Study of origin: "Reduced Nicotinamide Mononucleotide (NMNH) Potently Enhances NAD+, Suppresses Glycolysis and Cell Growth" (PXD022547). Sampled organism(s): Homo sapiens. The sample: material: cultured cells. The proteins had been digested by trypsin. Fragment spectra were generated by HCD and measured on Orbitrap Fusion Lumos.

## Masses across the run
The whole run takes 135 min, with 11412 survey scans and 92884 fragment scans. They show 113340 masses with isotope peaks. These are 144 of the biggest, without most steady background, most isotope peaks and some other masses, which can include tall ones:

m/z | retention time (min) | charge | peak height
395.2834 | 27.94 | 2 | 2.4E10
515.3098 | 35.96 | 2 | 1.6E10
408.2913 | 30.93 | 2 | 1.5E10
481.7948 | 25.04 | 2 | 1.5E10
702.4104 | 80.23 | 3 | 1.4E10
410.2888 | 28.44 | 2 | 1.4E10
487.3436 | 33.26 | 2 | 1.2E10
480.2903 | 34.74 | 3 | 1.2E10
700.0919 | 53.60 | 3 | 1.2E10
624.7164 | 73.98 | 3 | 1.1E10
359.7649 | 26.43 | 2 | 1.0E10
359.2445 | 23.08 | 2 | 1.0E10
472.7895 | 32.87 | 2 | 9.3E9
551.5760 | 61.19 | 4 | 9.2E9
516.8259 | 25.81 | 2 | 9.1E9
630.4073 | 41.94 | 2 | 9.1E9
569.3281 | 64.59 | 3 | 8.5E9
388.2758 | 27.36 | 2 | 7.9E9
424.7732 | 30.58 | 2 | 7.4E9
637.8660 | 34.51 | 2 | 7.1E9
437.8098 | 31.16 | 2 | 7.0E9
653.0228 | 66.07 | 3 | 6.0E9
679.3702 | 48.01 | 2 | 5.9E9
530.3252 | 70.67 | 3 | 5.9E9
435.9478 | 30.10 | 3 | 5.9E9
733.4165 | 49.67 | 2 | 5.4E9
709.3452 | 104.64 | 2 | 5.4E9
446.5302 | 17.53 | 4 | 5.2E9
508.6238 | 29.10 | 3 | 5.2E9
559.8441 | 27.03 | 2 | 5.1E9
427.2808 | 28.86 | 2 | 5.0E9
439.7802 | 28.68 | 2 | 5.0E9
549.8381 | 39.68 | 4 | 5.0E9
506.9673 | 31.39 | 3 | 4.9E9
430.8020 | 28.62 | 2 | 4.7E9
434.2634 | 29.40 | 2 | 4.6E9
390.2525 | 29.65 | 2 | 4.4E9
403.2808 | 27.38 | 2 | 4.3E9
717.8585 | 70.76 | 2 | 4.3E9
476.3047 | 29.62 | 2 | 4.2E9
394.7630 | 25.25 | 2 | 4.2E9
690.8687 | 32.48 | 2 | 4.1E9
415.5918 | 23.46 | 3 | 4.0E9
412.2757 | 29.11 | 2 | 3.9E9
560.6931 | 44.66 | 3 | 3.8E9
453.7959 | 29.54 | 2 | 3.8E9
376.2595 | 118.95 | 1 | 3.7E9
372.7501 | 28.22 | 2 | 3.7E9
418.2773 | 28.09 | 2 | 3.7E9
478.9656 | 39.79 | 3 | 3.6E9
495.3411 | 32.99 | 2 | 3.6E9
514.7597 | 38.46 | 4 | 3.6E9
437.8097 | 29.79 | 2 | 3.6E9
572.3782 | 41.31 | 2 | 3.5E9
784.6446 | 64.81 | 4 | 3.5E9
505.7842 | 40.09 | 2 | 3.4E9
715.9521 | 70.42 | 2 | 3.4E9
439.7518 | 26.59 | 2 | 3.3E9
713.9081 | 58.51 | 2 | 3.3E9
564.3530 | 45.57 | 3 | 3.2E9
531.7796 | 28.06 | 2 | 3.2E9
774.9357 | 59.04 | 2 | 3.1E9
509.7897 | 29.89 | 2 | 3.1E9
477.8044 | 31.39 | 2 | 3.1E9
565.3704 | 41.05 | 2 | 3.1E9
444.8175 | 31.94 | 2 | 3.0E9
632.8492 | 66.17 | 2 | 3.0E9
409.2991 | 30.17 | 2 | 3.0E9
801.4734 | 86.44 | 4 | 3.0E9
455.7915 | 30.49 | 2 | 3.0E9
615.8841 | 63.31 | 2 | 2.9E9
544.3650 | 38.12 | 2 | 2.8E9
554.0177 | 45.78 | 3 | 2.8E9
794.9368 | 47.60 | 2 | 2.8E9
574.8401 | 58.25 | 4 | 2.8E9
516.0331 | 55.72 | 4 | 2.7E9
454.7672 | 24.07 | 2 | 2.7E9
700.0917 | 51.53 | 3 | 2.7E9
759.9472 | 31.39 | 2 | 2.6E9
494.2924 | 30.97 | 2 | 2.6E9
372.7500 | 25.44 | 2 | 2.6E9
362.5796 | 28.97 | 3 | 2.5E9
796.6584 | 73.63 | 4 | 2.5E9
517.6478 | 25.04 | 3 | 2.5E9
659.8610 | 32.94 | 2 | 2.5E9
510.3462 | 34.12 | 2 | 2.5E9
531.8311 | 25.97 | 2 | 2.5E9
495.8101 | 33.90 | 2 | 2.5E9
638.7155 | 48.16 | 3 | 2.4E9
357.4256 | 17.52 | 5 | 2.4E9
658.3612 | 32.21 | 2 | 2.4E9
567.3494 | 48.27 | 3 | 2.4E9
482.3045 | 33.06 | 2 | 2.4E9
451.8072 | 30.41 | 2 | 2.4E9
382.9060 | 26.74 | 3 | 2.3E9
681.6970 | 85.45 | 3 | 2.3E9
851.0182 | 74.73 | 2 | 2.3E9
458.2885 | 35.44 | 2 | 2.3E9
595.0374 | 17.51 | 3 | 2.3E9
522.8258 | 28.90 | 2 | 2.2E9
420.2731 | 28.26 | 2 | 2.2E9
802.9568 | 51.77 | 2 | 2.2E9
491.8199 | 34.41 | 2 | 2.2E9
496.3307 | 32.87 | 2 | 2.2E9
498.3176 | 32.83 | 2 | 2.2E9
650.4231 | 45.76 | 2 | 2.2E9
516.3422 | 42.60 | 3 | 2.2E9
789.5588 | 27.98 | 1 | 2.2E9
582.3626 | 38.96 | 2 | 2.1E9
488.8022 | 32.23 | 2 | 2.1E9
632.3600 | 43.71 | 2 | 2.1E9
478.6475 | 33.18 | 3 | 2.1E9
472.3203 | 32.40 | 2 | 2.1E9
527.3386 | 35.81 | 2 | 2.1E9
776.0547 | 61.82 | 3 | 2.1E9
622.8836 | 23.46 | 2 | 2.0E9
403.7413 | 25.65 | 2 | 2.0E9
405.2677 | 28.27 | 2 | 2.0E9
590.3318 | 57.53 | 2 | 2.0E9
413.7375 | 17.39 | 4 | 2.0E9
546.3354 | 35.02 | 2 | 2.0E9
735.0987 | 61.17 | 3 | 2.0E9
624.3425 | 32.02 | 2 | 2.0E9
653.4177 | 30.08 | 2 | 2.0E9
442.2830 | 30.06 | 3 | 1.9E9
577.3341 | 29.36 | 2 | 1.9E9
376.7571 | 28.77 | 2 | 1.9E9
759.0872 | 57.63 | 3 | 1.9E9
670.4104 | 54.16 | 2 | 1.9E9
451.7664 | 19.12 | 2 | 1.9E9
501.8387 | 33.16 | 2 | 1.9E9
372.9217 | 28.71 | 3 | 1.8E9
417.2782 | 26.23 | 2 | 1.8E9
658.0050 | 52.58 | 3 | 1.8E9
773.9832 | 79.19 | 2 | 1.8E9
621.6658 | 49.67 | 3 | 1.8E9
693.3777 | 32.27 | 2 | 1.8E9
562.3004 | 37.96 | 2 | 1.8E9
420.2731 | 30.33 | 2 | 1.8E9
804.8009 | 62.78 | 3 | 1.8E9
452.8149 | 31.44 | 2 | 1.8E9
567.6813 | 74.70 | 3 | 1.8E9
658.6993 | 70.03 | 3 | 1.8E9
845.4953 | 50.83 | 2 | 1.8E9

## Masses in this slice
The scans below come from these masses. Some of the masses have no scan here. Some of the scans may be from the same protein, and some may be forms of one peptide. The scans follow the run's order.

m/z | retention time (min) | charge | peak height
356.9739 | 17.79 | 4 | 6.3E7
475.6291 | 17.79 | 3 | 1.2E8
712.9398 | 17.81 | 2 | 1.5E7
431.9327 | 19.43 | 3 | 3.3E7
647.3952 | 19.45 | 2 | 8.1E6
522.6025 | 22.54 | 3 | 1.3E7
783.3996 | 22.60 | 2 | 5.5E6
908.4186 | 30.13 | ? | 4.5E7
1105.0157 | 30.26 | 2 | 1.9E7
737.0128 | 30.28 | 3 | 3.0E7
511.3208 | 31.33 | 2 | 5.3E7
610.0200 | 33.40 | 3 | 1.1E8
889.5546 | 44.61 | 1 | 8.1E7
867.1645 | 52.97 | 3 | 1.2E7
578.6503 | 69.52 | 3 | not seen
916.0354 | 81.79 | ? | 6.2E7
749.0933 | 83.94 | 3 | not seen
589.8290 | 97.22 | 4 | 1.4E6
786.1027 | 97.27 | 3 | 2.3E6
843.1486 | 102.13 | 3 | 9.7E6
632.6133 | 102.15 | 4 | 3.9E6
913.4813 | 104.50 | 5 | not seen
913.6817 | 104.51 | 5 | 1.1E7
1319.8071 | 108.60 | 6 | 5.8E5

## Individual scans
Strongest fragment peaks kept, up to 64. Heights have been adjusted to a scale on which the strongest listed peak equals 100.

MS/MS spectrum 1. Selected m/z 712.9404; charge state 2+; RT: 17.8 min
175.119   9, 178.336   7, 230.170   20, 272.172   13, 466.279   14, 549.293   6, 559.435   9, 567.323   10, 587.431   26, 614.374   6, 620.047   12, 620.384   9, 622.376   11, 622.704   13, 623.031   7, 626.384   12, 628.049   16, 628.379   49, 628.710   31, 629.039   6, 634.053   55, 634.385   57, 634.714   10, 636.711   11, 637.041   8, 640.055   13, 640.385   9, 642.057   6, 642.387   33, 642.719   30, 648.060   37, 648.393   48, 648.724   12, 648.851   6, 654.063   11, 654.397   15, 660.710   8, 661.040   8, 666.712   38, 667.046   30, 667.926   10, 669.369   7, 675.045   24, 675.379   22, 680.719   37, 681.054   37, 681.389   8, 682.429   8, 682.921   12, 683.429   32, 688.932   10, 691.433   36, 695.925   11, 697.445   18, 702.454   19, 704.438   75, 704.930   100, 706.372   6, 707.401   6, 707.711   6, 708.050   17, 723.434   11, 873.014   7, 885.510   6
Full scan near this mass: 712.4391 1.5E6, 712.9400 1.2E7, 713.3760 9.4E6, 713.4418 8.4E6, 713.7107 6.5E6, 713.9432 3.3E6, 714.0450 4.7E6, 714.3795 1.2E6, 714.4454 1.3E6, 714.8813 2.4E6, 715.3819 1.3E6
Ions assigned: y1 (175.119), y2 (272.172), y4 (466.279), y5 (567.323), y6 (723.434), b1 (587.431), b2 (702.454), a1 (559.435), p-NH3++ (704.438), whole tag (230.170)
Proposed peptide: (tmt)-K(tmt)DRTPPPR
Match confidence: 90%

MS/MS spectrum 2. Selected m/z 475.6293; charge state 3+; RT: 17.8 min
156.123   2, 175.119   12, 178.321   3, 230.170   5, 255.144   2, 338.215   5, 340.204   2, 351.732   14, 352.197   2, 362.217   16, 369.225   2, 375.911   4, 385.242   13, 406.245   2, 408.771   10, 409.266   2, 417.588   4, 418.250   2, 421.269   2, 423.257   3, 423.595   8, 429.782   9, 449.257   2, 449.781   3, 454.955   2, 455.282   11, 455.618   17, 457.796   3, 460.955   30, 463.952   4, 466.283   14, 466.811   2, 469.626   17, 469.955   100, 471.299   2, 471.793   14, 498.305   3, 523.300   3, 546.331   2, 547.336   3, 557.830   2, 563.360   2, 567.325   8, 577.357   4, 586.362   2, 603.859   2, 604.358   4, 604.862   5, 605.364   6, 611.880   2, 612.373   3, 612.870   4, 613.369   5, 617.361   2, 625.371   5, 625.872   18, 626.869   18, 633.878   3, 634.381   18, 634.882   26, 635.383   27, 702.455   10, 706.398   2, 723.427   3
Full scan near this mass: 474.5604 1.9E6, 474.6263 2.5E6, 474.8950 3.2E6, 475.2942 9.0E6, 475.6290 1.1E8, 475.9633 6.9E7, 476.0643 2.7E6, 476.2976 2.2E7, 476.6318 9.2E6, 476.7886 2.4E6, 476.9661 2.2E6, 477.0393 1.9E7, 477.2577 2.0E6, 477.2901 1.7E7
Same neutral mass as scan 1, in a different charge state and at about the same time. Recurring here: that scan's b2, y1, y4, y5 and y6.
Ions assigned: y1 (175.119), y3 (369.225), y4 (466.283), y5 (567.325), y6 (723.427), y6++ (362.217), b2 (702.455), b2++ (351.732), b3++ (429.782), b6++ (577.357), y2-NH3 (255.144), y3-NH3 (352.197), y6-NH3 (706.398), b3-NH3++ (421.269), b4-H2O++ (471.299), b4-NH3++ (471.793), p-H2O+++ (469.626), p-NH3+++ (469.955), whole tag (230.170)
Proposed peptide: (tmt)-K(tmt)DRTPPPR
Match confidence: 99%

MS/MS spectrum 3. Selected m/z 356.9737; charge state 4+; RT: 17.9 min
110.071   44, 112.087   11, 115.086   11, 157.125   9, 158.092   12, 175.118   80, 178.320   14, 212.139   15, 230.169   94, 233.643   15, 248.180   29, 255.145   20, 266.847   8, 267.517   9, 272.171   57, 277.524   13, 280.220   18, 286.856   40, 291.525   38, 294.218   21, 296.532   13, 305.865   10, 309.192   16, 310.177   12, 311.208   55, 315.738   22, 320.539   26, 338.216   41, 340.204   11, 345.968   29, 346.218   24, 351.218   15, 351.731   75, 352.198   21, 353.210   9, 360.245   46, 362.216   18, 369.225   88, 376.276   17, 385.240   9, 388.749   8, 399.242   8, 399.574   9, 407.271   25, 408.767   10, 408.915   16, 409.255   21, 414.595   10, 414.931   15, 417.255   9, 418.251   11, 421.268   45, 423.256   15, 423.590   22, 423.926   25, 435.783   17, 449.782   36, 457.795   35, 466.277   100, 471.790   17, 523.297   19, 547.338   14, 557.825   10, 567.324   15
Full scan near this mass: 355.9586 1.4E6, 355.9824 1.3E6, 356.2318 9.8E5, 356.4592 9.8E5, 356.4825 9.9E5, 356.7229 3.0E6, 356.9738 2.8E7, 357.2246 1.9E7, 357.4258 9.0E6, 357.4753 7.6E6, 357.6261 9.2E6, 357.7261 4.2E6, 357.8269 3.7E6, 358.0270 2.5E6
Same neutral mass as scan 2, at another charge and at about the same time. The peaks in common include scan 2's b2++, y1, y3, y4, y5 and y6++.
Ions assigned: y1 (175.118), y2 (272.171), y3 (369.225), y4 (466.277), y4++ (233.643), y5 (567.324), y6++ (362.216), b1++ (294.218), b2++ (351.731), b3+++ (286.856), b4+++ (320.539), b6+++ (385.240), y1-NH3 (158.092), y2-NH3 (255.145), y3-NH3 (352.198), y6-H2O++ (353.210), b3-NH3++ (421.268), b4-NH3++ (471.790), immonium R-NH3 (112.087), whole tag (230.169)
Proposed peptide: (tmt)-K(tmt)DRTPPPR
Match confidence: 99%

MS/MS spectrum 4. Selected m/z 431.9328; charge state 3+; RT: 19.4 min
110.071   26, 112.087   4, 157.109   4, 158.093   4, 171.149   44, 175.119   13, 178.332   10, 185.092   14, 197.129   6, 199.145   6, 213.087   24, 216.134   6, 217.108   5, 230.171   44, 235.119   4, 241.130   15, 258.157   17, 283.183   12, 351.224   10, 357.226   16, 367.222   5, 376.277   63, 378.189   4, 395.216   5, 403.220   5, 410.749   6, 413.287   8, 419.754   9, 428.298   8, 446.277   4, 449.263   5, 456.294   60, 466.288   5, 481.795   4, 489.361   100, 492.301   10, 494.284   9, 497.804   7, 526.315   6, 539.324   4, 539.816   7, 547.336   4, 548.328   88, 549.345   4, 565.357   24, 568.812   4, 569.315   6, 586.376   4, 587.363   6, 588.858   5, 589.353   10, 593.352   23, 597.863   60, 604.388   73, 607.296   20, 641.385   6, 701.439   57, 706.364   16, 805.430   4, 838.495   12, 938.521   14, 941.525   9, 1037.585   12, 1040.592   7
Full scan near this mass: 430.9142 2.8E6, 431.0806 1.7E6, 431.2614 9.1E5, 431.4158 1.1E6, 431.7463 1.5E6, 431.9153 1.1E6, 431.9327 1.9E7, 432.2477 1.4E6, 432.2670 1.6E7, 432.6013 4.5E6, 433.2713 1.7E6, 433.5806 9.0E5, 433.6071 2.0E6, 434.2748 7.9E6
Ions assigned: y1 (376.277), y2 (489.361), y3 (604.388), y4 (701.439), y4++ (351.224), y5 (838.495), y5++ (419.754), y6++ (497.804), y7++ (548.328), y8++ (597.863), b2 (199.145), b4 (456.294), b5 (593.352), b7 (805.430), b7++ (403.220), y3-H2O (586.376), y3-NH3 (587.363), y5-H2O++ (410.749), y7-H2O++ (539.324), y7-NH3++ (539.816), y8-H2O++ (588.858), y8-NH3++ (589.353), a2 (171.149), a4 (428.298), a5 (565.357), internal PD-CO (185.092), internal PD (213.087), internal HP (235.119), internal TR (258.157), internal VTR (357.226), internal TRH (395.216), internal VTRH (494.284), immonium H (110.071), immonium R-NH3 (112.087), whole tag (230.171)
Proposed peptide: VVTRHPDLK(tmt)
Match confidence: 99%

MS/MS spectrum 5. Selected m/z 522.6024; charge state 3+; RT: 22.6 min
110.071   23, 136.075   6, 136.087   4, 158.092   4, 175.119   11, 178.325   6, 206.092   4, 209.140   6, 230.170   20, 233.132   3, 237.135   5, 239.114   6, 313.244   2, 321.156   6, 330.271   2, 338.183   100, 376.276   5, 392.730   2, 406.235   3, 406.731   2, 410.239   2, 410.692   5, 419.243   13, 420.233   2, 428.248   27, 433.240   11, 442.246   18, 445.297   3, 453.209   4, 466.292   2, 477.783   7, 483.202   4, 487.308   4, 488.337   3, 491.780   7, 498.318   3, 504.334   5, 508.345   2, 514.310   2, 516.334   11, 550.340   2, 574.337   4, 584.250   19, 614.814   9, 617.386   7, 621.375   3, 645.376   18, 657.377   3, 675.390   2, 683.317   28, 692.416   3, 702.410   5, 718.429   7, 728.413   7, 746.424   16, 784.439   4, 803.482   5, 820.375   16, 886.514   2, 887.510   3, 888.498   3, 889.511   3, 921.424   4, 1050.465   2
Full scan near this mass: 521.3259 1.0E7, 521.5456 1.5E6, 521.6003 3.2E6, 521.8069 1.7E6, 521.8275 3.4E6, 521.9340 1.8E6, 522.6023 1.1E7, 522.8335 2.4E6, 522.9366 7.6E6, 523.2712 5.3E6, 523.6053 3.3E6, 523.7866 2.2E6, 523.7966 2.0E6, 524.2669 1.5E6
Ions assigned: y1 (175.119), y2 (338.183), y3 (453.209), y4 (584.250), y5 (683.317), y6 (820.375), y6++ (410.692), y7 (921.424), y8 (1050.465), b3 (516.334), b4 (645.376), b5 (746.424), b6++ (442.246), b7++ (491.780), b9++ (614.814), y1-NH3 (158.092), y2-NH3 (321.156), b3-H2O (498.318), b5-H2O (728.413), b6-H2O++ (433.240), a3 (488.337), a4 (617.386), a5 (718.429), internal HV-CO (209.140), internal HV (237.135), internal TH (239.114), internal SK(tmt) (445.297), internal HVMD (483.202), internal K(tmt)E (487.308), internal SK(tmt)E (574.337), internal SK(tmt)ET (675.390), immonium H (110.071), immonium Y (136.075), whole tag (230.170)
Proposed peptide: ASK(tmt)ETHVMDYR
Match confidence: 99%

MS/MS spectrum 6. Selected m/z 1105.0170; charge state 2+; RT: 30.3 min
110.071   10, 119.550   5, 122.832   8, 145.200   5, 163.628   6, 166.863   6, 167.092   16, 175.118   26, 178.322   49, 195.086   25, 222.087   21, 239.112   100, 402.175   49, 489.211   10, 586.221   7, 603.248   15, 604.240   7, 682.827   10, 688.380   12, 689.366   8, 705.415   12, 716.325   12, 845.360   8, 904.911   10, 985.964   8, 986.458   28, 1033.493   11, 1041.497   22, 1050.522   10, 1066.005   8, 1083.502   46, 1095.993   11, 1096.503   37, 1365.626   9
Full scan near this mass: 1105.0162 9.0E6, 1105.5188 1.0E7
Ions assigned: y1 (175.118), y5 (705.415), y8 (1050.522), y11++ (682.827), y16++ (985.964), b2 (239.112), b3 (402.175), b4 (489.211), b5 (603.248), b6 (716.325), y5-NH3 (688.380), y8-NH3 (1033.493), b5-NH3 (586.221), p-H2O++ (1095.993), p-NH3++ (1096.503), immonium H (110.071)
Proposed peptide: THYSNIEANESEEVRQFR
Match confidence: 99%

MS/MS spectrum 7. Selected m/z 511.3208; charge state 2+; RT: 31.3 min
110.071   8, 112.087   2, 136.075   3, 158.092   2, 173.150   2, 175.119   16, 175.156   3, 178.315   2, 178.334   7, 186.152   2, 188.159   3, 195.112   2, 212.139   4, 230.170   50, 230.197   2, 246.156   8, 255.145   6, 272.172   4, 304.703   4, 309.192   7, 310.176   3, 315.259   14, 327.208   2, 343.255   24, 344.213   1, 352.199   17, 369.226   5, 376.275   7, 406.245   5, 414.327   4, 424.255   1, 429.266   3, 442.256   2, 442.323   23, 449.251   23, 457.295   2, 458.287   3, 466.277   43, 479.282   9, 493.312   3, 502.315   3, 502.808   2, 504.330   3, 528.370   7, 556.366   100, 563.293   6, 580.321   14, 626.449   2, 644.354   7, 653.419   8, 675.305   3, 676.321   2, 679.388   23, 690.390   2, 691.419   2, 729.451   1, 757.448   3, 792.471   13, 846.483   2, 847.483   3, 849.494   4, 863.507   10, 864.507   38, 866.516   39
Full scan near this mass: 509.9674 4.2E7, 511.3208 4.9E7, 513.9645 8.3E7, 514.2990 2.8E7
Ions assigned: y1 (175.119), y2 (272.172), y3 (369.226), y4 (466.277), y5 (580.321), y6 (679.388), b1 (343.255), b2 (442.323), b3 (556.366), b4 (653.419), y1-NH3 (158.092), y2-NH3 (255.145), y3-NH3 (352.199), y4-NH3 (449.251), y5-NH3 (563.293), a1 (315.259), a2 (414.327), a3 (528.370), p-H2O++ (502.315), p-NH3++ (502.808), internal PP (195.112), immonium R-NH3 (112.087), whole tag (230.170)
Proposed peptide: (tmt)-LVNPPPR
Match confidence: 99%

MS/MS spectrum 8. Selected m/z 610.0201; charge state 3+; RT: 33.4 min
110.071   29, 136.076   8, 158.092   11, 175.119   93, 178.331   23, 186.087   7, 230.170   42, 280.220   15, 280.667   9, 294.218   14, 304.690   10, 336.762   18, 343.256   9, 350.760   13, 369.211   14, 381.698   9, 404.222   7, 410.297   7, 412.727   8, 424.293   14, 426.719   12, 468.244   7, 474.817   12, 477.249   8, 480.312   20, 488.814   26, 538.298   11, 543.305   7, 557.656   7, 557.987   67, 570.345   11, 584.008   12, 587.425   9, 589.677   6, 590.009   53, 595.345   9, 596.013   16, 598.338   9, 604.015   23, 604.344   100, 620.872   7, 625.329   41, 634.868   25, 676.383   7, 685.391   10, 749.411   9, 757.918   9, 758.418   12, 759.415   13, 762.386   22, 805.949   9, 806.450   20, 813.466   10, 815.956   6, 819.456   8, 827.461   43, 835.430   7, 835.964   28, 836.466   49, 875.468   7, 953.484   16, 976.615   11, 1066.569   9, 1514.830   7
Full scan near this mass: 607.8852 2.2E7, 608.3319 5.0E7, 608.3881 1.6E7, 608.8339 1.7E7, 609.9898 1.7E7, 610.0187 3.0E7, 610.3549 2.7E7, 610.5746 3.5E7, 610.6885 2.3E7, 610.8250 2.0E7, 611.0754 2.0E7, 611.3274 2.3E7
Ions assigned: y1 (175.119), y4++ (280.667), y6++ (426.719), b1 (587.425), b1++ (294.218), b2++ (350.760), b3++ (424.293), b4 (976.615), b4++ (488.814), b5++ (570.345), b6++ (634.868), b7++ (685.391), b8++ (749.411), b9++ (827.461), y1-NH3 (158.092), y4-NH3 (543.305), b7-H2O++ (676.383), p-H2O+++ (604.015), p-NH3+++ (604.344), immonium Y (136.076), whole tag (230.170)
Proposed peptide: (tmt)-K(tmt)IFEYETQRR
Match confidence: 99%

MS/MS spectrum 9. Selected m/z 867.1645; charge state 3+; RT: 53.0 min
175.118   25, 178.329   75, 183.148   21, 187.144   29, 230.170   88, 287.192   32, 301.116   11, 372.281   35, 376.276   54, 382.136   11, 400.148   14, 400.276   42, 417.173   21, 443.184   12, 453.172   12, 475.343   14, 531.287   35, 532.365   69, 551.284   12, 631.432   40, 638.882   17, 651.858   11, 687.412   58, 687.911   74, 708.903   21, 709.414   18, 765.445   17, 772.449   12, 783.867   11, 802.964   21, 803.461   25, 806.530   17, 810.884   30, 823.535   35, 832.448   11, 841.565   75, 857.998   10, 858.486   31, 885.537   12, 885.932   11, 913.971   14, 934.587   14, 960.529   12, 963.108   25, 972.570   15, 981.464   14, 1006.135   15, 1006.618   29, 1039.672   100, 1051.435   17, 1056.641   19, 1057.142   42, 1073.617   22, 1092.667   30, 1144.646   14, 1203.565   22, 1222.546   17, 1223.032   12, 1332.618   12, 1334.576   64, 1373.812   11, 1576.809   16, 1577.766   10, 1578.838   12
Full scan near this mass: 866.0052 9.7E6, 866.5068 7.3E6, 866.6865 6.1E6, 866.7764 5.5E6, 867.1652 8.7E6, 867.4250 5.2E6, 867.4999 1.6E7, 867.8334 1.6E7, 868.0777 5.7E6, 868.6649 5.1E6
Ions assigned: y1 (376.276), y2 (475.343), y3 (532.365), y4 (631.432), y6 (841.565), y8 (1039.672), y17++ (1056.641), b5 (417.173), b5-NH3 (400.148), whole tag (230.170), y17++ isotope (1057.142)
Proposed peptide: SSGNAATSGNAATK(tmt)IPTPIVGVK(tmt)
Match confidence: 90%

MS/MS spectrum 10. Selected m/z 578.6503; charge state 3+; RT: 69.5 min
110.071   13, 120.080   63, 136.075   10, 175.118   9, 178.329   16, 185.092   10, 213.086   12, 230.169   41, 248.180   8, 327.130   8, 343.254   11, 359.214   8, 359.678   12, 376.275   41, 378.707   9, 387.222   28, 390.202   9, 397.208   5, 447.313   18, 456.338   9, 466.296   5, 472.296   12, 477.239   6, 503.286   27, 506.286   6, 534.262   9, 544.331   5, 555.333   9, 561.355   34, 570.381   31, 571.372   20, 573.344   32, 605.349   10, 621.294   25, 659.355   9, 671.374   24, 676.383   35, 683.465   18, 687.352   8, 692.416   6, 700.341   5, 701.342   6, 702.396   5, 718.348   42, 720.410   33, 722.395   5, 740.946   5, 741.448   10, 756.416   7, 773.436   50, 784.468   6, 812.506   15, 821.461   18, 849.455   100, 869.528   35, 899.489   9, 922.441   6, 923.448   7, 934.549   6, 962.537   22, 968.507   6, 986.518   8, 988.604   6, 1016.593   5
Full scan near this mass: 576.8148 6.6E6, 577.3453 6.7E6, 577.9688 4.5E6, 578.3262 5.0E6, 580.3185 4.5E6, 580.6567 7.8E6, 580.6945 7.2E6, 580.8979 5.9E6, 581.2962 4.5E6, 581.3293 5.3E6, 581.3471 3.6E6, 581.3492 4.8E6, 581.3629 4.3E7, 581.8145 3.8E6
Ions assigned: y1 (175.118), y4 (477.239), y5 (534.262), y6 (621.294), y7 (718.348), y7++ (359.678), y9 (922.441), b1 (343.254), b2 (456.338), b3 (570.381), b4 (683.465), b5 (812.506), b6 (869.528), b7 (1016.593), y7-H2O (700.341), a7 (988.604), immonium F (120.080), whole tag (230.169), y9 isotope (923.448)
Proposed peptide: (tmt)-LLNLEGFPSGSQSR
Match confidence: 99%

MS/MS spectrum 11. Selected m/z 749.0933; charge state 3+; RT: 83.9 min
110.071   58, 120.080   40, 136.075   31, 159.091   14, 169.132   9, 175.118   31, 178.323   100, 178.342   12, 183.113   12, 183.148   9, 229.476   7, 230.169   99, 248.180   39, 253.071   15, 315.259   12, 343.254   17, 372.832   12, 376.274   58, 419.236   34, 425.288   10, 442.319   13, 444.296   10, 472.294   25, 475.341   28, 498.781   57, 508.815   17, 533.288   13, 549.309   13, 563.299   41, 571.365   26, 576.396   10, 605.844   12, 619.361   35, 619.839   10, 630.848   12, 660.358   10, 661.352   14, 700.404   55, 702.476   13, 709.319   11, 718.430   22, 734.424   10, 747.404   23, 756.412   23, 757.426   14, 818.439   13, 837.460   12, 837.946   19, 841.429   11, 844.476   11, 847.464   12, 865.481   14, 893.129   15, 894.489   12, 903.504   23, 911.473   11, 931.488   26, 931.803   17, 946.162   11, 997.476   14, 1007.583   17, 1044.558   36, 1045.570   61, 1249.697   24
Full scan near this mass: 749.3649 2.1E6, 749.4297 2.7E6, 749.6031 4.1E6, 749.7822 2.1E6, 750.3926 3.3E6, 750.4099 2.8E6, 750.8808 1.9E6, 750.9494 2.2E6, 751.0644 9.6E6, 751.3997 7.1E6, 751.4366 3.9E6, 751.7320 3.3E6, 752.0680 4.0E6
Ions assigned: y1 (175.118), y9 (1007.583), y11 (1249.697), b4++ (498.781), b5++ (563.299), b6++ (619.839), b9++ (756.412), b10++ (837.946), b11++ (894.489), b7-H2O++ (661.352), b9-H2O++ (747.404), immonium Y (136.075), whole tag (230.169)
Proposed peptide: (tmt)-MK(tmt)YDEITATYLLLGR
Match confidence: 98%

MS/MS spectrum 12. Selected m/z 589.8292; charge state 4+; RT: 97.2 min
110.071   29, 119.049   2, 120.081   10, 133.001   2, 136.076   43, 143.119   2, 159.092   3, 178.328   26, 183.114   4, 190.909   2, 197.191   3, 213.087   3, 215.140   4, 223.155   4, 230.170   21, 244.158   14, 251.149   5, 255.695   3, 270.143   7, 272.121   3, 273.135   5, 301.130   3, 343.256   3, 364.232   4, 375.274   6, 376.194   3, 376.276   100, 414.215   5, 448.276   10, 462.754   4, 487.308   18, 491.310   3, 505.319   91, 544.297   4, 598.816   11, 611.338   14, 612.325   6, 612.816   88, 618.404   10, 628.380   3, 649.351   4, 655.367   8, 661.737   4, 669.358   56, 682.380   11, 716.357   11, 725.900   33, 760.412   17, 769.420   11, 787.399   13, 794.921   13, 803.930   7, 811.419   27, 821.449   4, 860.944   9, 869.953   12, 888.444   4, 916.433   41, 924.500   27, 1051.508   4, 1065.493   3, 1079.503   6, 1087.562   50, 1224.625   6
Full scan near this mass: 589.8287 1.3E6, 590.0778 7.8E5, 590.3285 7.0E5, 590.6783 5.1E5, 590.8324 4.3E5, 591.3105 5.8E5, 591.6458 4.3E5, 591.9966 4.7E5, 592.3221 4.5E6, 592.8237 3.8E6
Ions assigned: y1 (376.276), y2 (505.319), y3 (618.404), b2 (448.276), b3 (611.338), b4 (682.380), b5 (811.419), b6 (924.500), b7 (1087.562), b8 (1224.625), b8++ (612.816), b9++ (669.358), b10++ (725.900), b11++ (769.420), b13++ (869.953), y2-H2O (487.308), y2-H2O++ (244.158), b11-H2O++ (760.412), b12-H2O++ (803.930), b13-H2O++ (860.944), internal HI-CO (223.155), internal HI (251.149), internal YH-CO (273.135), internal YH (301.130), internal HII (364.232), internal LYH (414.215), immonium H (110.071), immonium F (120.081), immonium Y (136.076), whole tag (230.170)
Proposed peptide: (tmt)-AFYAELYHIISSNLEK(tmt)
Match confidence: 99%

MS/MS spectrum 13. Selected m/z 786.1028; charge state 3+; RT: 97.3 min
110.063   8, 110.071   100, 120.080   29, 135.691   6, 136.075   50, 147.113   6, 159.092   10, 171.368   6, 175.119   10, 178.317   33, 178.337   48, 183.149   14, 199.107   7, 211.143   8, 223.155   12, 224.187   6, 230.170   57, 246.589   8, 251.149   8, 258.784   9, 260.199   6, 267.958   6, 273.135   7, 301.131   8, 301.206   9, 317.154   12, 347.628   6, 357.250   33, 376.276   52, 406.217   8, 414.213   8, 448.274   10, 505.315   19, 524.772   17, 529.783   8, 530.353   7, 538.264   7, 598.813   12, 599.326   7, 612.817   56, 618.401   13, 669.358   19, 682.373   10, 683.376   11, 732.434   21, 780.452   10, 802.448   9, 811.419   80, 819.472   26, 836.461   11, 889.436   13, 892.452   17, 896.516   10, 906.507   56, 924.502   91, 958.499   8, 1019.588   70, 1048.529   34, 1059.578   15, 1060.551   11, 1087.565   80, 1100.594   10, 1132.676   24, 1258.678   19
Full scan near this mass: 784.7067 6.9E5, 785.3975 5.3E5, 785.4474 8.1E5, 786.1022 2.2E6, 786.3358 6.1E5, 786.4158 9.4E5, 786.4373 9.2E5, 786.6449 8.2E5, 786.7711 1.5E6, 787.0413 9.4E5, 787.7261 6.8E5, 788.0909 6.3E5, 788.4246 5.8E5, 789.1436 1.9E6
Same neutral mass as scan 12, at another charge and at about the same time. Shared peaks include scan 12's b5, b6, b7, b8++, b9++, y1, y2 and y3.
Ions assigned: y1 (376.276), y2 (505.315), y3 (618.401), y4 (732.434), y5 (819.472), y6 (906.507), y7 (1019.588), y8 (1132.676), b1 (301.206), b2 (448.274), b4 (682.373), b5 (811.419), b6 (924.502), b7 (1087.565), b8++ (612.817), b9++ (669.358), y5-NH3 (802.448), internal HI-CO (223.155), internal HI (251.149), internal YH-CO (273.135), internal YH (301.131), internal LYH (414.213), immonium H (110.071), immonium F (120.080), immonium Y (136.075), whole tag (230.170)
Proposed peptide: (tmt)-AFYAELYHIISSNLEK(tmt)
Match confidence: 99%

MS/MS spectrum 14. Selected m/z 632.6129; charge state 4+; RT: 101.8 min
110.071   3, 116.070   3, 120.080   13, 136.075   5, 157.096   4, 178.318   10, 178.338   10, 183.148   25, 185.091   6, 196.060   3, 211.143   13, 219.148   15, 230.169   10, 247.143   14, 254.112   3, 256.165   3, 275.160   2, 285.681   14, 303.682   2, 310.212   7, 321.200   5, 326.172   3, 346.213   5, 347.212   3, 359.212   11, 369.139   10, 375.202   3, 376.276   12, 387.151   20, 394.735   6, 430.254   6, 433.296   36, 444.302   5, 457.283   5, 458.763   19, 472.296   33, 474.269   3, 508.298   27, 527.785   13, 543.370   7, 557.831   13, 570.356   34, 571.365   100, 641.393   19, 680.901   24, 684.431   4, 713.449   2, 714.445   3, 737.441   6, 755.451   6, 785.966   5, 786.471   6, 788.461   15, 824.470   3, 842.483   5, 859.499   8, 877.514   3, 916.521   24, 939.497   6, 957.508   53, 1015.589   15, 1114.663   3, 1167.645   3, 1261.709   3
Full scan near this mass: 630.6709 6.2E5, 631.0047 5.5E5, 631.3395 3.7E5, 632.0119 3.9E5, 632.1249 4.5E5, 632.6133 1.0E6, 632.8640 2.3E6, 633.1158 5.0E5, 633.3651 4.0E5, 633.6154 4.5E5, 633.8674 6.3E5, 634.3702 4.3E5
Ions assigned: y1 (376.276), y2 (433.296), y3 (570.356), y3++ (285.681), y4 (641.393), y4++ (321.200), y5 (788.461), y5++ (394.735), y6 (859.499), y6++ (430.254), y7 (916.521), y7++ (458.763), y8 (1015.589), y8++ (508.298), y9 (1114.663), y9++ (557.831), y11++ (680.901), y12++ (737.441), y13++ (785.966), b1 (359.212), b2 (472.296), b3 (571.365), b5 (755.451), b6 (842.483), b7 (957.508), b9 (1167.645), b6-H2O (824.470), b7-H2O (939.497), a2 (444.302), a3 (543.370), internal VG (157.096), internal PI-CO (183.148), internal PS (185.091), internal PI (211.143), internal VF-CO (219.148), internal VF (247.143), internal VVG (256.165), internal LVP (310.212), internal DPI (326.172), internal VFV (346.213), internal VGAF (375.202), internal PSSD (387.151), internal PIVF (457.283), immonium H (110.071), immonium F (120.080), whole tag (230.169), y13++ isotope (786.471)
Proposed peptide: (tmt)-ELVPSSDPIVFVVGAFAHGK(tmt)
Match confidence: 99%

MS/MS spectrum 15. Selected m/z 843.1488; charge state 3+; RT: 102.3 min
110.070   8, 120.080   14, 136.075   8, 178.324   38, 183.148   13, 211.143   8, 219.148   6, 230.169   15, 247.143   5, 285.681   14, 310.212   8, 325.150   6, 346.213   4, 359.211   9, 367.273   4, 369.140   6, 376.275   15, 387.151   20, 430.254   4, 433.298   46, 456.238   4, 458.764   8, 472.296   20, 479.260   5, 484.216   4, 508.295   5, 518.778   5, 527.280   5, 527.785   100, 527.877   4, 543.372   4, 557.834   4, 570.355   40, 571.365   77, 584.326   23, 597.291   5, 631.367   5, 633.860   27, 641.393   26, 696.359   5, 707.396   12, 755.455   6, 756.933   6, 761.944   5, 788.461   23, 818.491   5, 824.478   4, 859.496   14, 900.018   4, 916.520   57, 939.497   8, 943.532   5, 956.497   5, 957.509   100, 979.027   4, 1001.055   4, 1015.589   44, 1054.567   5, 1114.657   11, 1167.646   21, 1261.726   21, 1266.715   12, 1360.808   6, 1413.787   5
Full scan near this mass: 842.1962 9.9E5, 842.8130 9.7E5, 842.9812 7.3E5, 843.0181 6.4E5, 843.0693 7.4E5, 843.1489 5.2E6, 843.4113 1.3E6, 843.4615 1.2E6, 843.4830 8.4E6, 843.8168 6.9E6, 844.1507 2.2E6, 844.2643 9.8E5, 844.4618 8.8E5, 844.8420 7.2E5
Same neutral mass as scan 14, in a different charge state and at about the same time. Recurring here: scan 14's y6, y6++, y7, y7++, y8, y8++, y9 and y9++.
Ions assigned: y1 (376.275), y2 (433.298), y3 (570.355), y3++ (285.681), y4 (641.393), y5 (788.461), y6 (859.496), y6++ (430.254), y7 (916.520), y7++ (458.764), y8 (1015.589), y8++ (508.295), y9 (1114.657), y9++ (557.834), y10 (1261.726), y10++ (631.367), b1 (359.211), b2 (472.296), b3 (571.365), b5 (755.455), b7 (957.509), b8 (1054.567), b9 (1167.646), b10 (1266.715), b11 (1413.787), b6-H2O (824.478), b7-H2O (939.497), a3 (543.372), internal PI-CO (183.148), internal PI (211.143), internal VF-CO (219.148), internal VF (247.143), internal LVP (310.212), internal VFV (346.213), internal PSSD (387.151), internal PSSDPI (597.291), immonium H (110.070), immonium F (120.080), whole tag (230.169)
Proposed peptide: (tmt)-ELVPSSDPIVFVVGAFAHGK(tmt)
Match confidence: 99%

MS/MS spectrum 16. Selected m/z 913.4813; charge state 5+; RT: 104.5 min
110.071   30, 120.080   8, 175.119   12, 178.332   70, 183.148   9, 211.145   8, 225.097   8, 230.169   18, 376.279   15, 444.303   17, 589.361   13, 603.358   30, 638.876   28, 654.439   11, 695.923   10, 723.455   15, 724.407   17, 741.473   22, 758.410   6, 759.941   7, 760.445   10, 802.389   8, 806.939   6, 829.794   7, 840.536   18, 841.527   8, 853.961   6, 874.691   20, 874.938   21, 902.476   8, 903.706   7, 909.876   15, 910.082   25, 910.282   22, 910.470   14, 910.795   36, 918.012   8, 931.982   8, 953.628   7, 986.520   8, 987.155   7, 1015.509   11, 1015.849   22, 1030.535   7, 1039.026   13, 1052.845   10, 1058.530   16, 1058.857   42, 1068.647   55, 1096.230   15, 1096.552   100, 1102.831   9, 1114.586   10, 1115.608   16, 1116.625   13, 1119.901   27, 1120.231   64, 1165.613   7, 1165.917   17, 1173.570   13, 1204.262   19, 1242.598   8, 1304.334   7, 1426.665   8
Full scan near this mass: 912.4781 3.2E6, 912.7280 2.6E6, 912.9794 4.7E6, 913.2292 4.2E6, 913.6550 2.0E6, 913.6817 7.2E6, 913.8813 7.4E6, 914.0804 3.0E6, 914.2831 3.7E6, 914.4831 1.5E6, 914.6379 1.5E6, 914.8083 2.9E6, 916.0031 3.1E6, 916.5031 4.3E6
Ions assigned: y1 (175.119), y6 (724.407), y13++ (902.476), y15++ (1039.026), y16++ (1096.552), y18++ (1173.570), y21+++ (910.470), y24+++ (1015.509), y25+++ (1058.530), y26+++ (1096.230), y27+++ (1119.901), b2 (444.303), b4 (654.439), b5 (741.473), b6 (840.536), b7 (953.628), b8 (1068.647), b9++ (603.358), b10++ (638.876), b12++ (759.941), y19-H2O++ (1242.598), b5-H2O (723.455), p-NH3^5 (909.876), internal PI-CO (183.148), internal PI (211.145), immonium H (110.071), immonium F (120.080), whole tag (230.169), b12++ isotope (760.445), p-NH3^5 isotope (910.082), p-NH3^5 2nd isotope (910.282), y24+++ isotope (1015.849), y25+++ isotope (1058.857), y27+++ isotope (1120.231)
Proposed peptide: (tmt)-LTPISVLDHALESLDNLRPGDC(cam)IVC(cam)FSK(tmt)NDIYSVSR isolated at M+1
Match confidence: 90%

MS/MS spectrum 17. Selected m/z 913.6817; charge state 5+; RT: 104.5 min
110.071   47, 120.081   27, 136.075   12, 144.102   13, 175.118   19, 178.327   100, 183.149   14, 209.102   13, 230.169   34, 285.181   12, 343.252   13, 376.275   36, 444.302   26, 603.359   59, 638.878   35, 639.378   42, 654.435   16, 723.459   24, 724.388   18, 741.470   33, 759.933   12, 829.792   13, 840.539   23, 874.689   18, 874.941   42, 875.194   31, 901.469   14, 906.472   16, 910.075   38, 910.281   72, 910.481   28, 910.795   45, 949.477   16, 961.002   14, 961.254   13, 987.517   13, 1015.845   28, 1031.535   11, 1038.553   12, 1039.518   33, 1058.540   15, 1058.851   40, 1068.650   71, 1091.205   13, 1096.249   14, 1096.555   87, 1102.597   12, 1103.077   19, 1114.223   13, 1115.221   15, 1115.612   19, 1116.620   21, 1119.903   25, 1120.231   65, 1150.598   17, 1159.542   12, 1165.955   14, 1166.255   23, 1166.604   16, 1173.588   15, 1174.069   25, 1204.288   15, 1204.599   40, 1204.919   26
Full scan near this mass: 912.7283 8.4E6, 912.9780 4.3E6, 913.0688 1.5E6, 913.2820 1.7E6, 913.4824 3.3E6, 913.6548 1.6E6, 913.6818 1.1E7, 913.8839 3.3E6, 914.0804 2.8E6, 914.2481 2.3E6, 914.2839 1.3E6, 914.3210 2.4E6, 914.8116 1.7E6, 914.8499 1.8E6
Ions assigned: y1 (175.118), y6 (724.388), y16++ (1096.555), y18++ (1173.588), y25+++ (1058.540), y27+++ (1119.903), b1 (343.252), b2 (444.302), b4 (654.435), b5 (741.470), b6 (840.539), b8 (1068.650), b9++ (603.359), b10++ (638.878), b12++ (759.933), b5-H2O (723.459), immonium H (110.071), immonium F (120.081), immonium Y (136.075), whole tag (230.169), b10++ isotope (639.378), y27+++ isotope (1120.231)
Proposed peptide: (tmt)-LTPISVLDHALESLDNLRPGDC(cam)IVC(cam)FSK(tmt)NDIYSVSR isolated at M+2
Match confidence: 75%
Not ruled out: (tmt)-LTPISVLDHALESLDNLRPGDC(cam)IVC(cam)FSK(tmt)N(deam)DIYSVSR isolated at M+1, 10%

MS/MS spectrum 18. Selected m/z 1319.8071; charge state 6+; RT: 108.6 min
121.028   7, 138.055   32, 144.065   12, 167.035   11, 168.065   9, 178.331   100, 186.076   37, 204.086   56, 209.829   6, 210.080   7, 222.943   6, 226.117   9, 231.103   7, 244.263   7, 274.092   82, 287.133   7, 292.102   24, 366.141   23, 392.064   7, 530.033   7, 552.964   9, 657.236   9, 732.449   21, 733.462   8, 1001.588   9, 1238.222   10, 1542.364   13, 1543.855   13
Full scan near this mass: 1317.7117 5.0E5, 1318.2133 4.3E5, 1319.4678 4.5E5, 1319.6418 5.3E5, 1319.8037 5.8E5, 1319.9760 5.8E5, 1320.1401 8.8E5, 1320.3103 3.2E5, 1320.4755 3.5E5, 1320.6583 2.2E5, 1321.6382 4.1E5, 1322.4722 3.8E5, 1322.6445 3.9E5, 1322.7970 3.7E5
Ions assigned: no ion series assigned
Proposed peptide: no confident match

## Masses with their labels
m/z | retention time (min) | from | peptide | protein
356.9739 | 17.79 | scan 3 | (tmt)-K(tmt)DRTPPPR | RPS26 (or a close relative)
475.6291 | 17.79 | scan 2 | (tmt)-K(tmt)DRTPPPR | RPS26 (or a close relative)
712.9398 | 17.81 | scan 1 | (tmt)-K(tmt)DRTPPPR | RPS26 (or a close relative)
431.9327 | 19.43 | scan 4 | VVTRHPDLK(tmt) | CAPNS1
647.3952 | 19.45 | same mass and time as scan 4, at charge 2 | VVTRHPDLK(tmt) | CAPNS1
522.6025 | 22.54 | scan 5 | ASK(tmt)ETHVMDYR | PSME2
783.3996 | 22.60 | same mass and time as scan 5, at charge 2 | ASK(tmt)ETHVMDYR | PSME2
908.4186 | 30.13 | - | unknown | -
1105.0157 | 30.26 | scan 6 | THYSNIEANESEEVRQFR | CAPNS1
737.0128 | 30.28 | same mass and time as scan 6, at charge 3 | THYSNIEANESEEVRQFR | CAPNS1
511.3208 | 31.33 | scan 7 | (tmt)-LVNPPPR | PAPOLA
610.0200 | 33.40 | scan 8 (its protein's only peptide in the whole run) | (tmt)-K(tmt)IFEYETQRR | EMD (rests on one peptide)
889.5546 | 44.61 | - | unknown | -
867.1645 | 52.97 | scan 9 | SSGNAATSGNAATK(tmt)IPTPIVGVK(tmt) | PAPOLA
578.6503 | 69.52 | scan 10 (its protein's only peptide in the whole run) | (tmt)-LLNLEGFPSGSQSR | SUPV3L1 (rests on one peptide)
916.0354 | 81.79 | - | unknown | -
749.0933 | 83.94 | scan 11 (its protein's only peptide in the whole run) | (tmt)-MK(tmt)YDEITATYLLLGR | MARK3 (rests on one peptide)
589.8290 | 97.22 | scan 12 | (tmt)-AFYAELYHIISSNLEK(tmt) | PSME2
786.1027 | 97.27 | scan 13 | (tmt)-AFYAELYHIISSNLEK(tmt) | PSME2
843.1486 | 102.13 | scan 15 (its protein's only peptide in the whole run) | (tmt)-ELVPSSDPIVFVVGAFAHGK(tmt) | EMG1 (rests on one peptide)
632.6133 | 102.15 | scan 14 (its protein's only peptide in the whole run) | (tmt)-ELVPSSDPIVFVVGAFAHGK(tmt) | EMG1 (rests on one peptide)
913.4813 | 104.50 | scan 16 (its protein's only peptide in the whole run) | (tmt)-LTPISVLDHALESLDNLRPGDC(cam)IVC(cam)FSK(tmt)NDIYSVSR isolated at M+1 | SUPV3L1 (rests on one peptide)
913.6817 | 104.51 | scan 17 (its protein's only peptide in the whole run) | (tmt)-LTPISVLDHALESLDNLRPGDC(cam)IVC(cam)FSK(tmt)NDIYSVSR isolated at M+2 (uncertain) | SUPV3L1 (rests on one peptide)
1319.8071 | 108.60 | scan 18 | unknown | -

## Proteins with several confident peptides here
- Scans 4 and 6: 2 peptides of Calpain small subunit 1 (CAPNS1, P04632). These scans cover residues 85-102 and 127-135 of its 268 residues.
- Scans 5, 12 and 13: 2 peptides of Proteasome activator complex subunit 2 (PSME2, Q9UL46). These scans cover residues 178-188 and 211-226 of its 239 residues.
- Scans 7 and 9: 2 peptides of Poly(A) polymerase alpha (PAPOLA, P51003). These scans cover residues 621-650 of its 745 residues.
- Scans 10, 16 and 17: 2 peptides of ATP-dependent RNA helicase SUPV3L1, mitochondrial (SUPV3L1, Q8IYB8). These scans cover residues 348-383 and 685-698 of its 786 residues.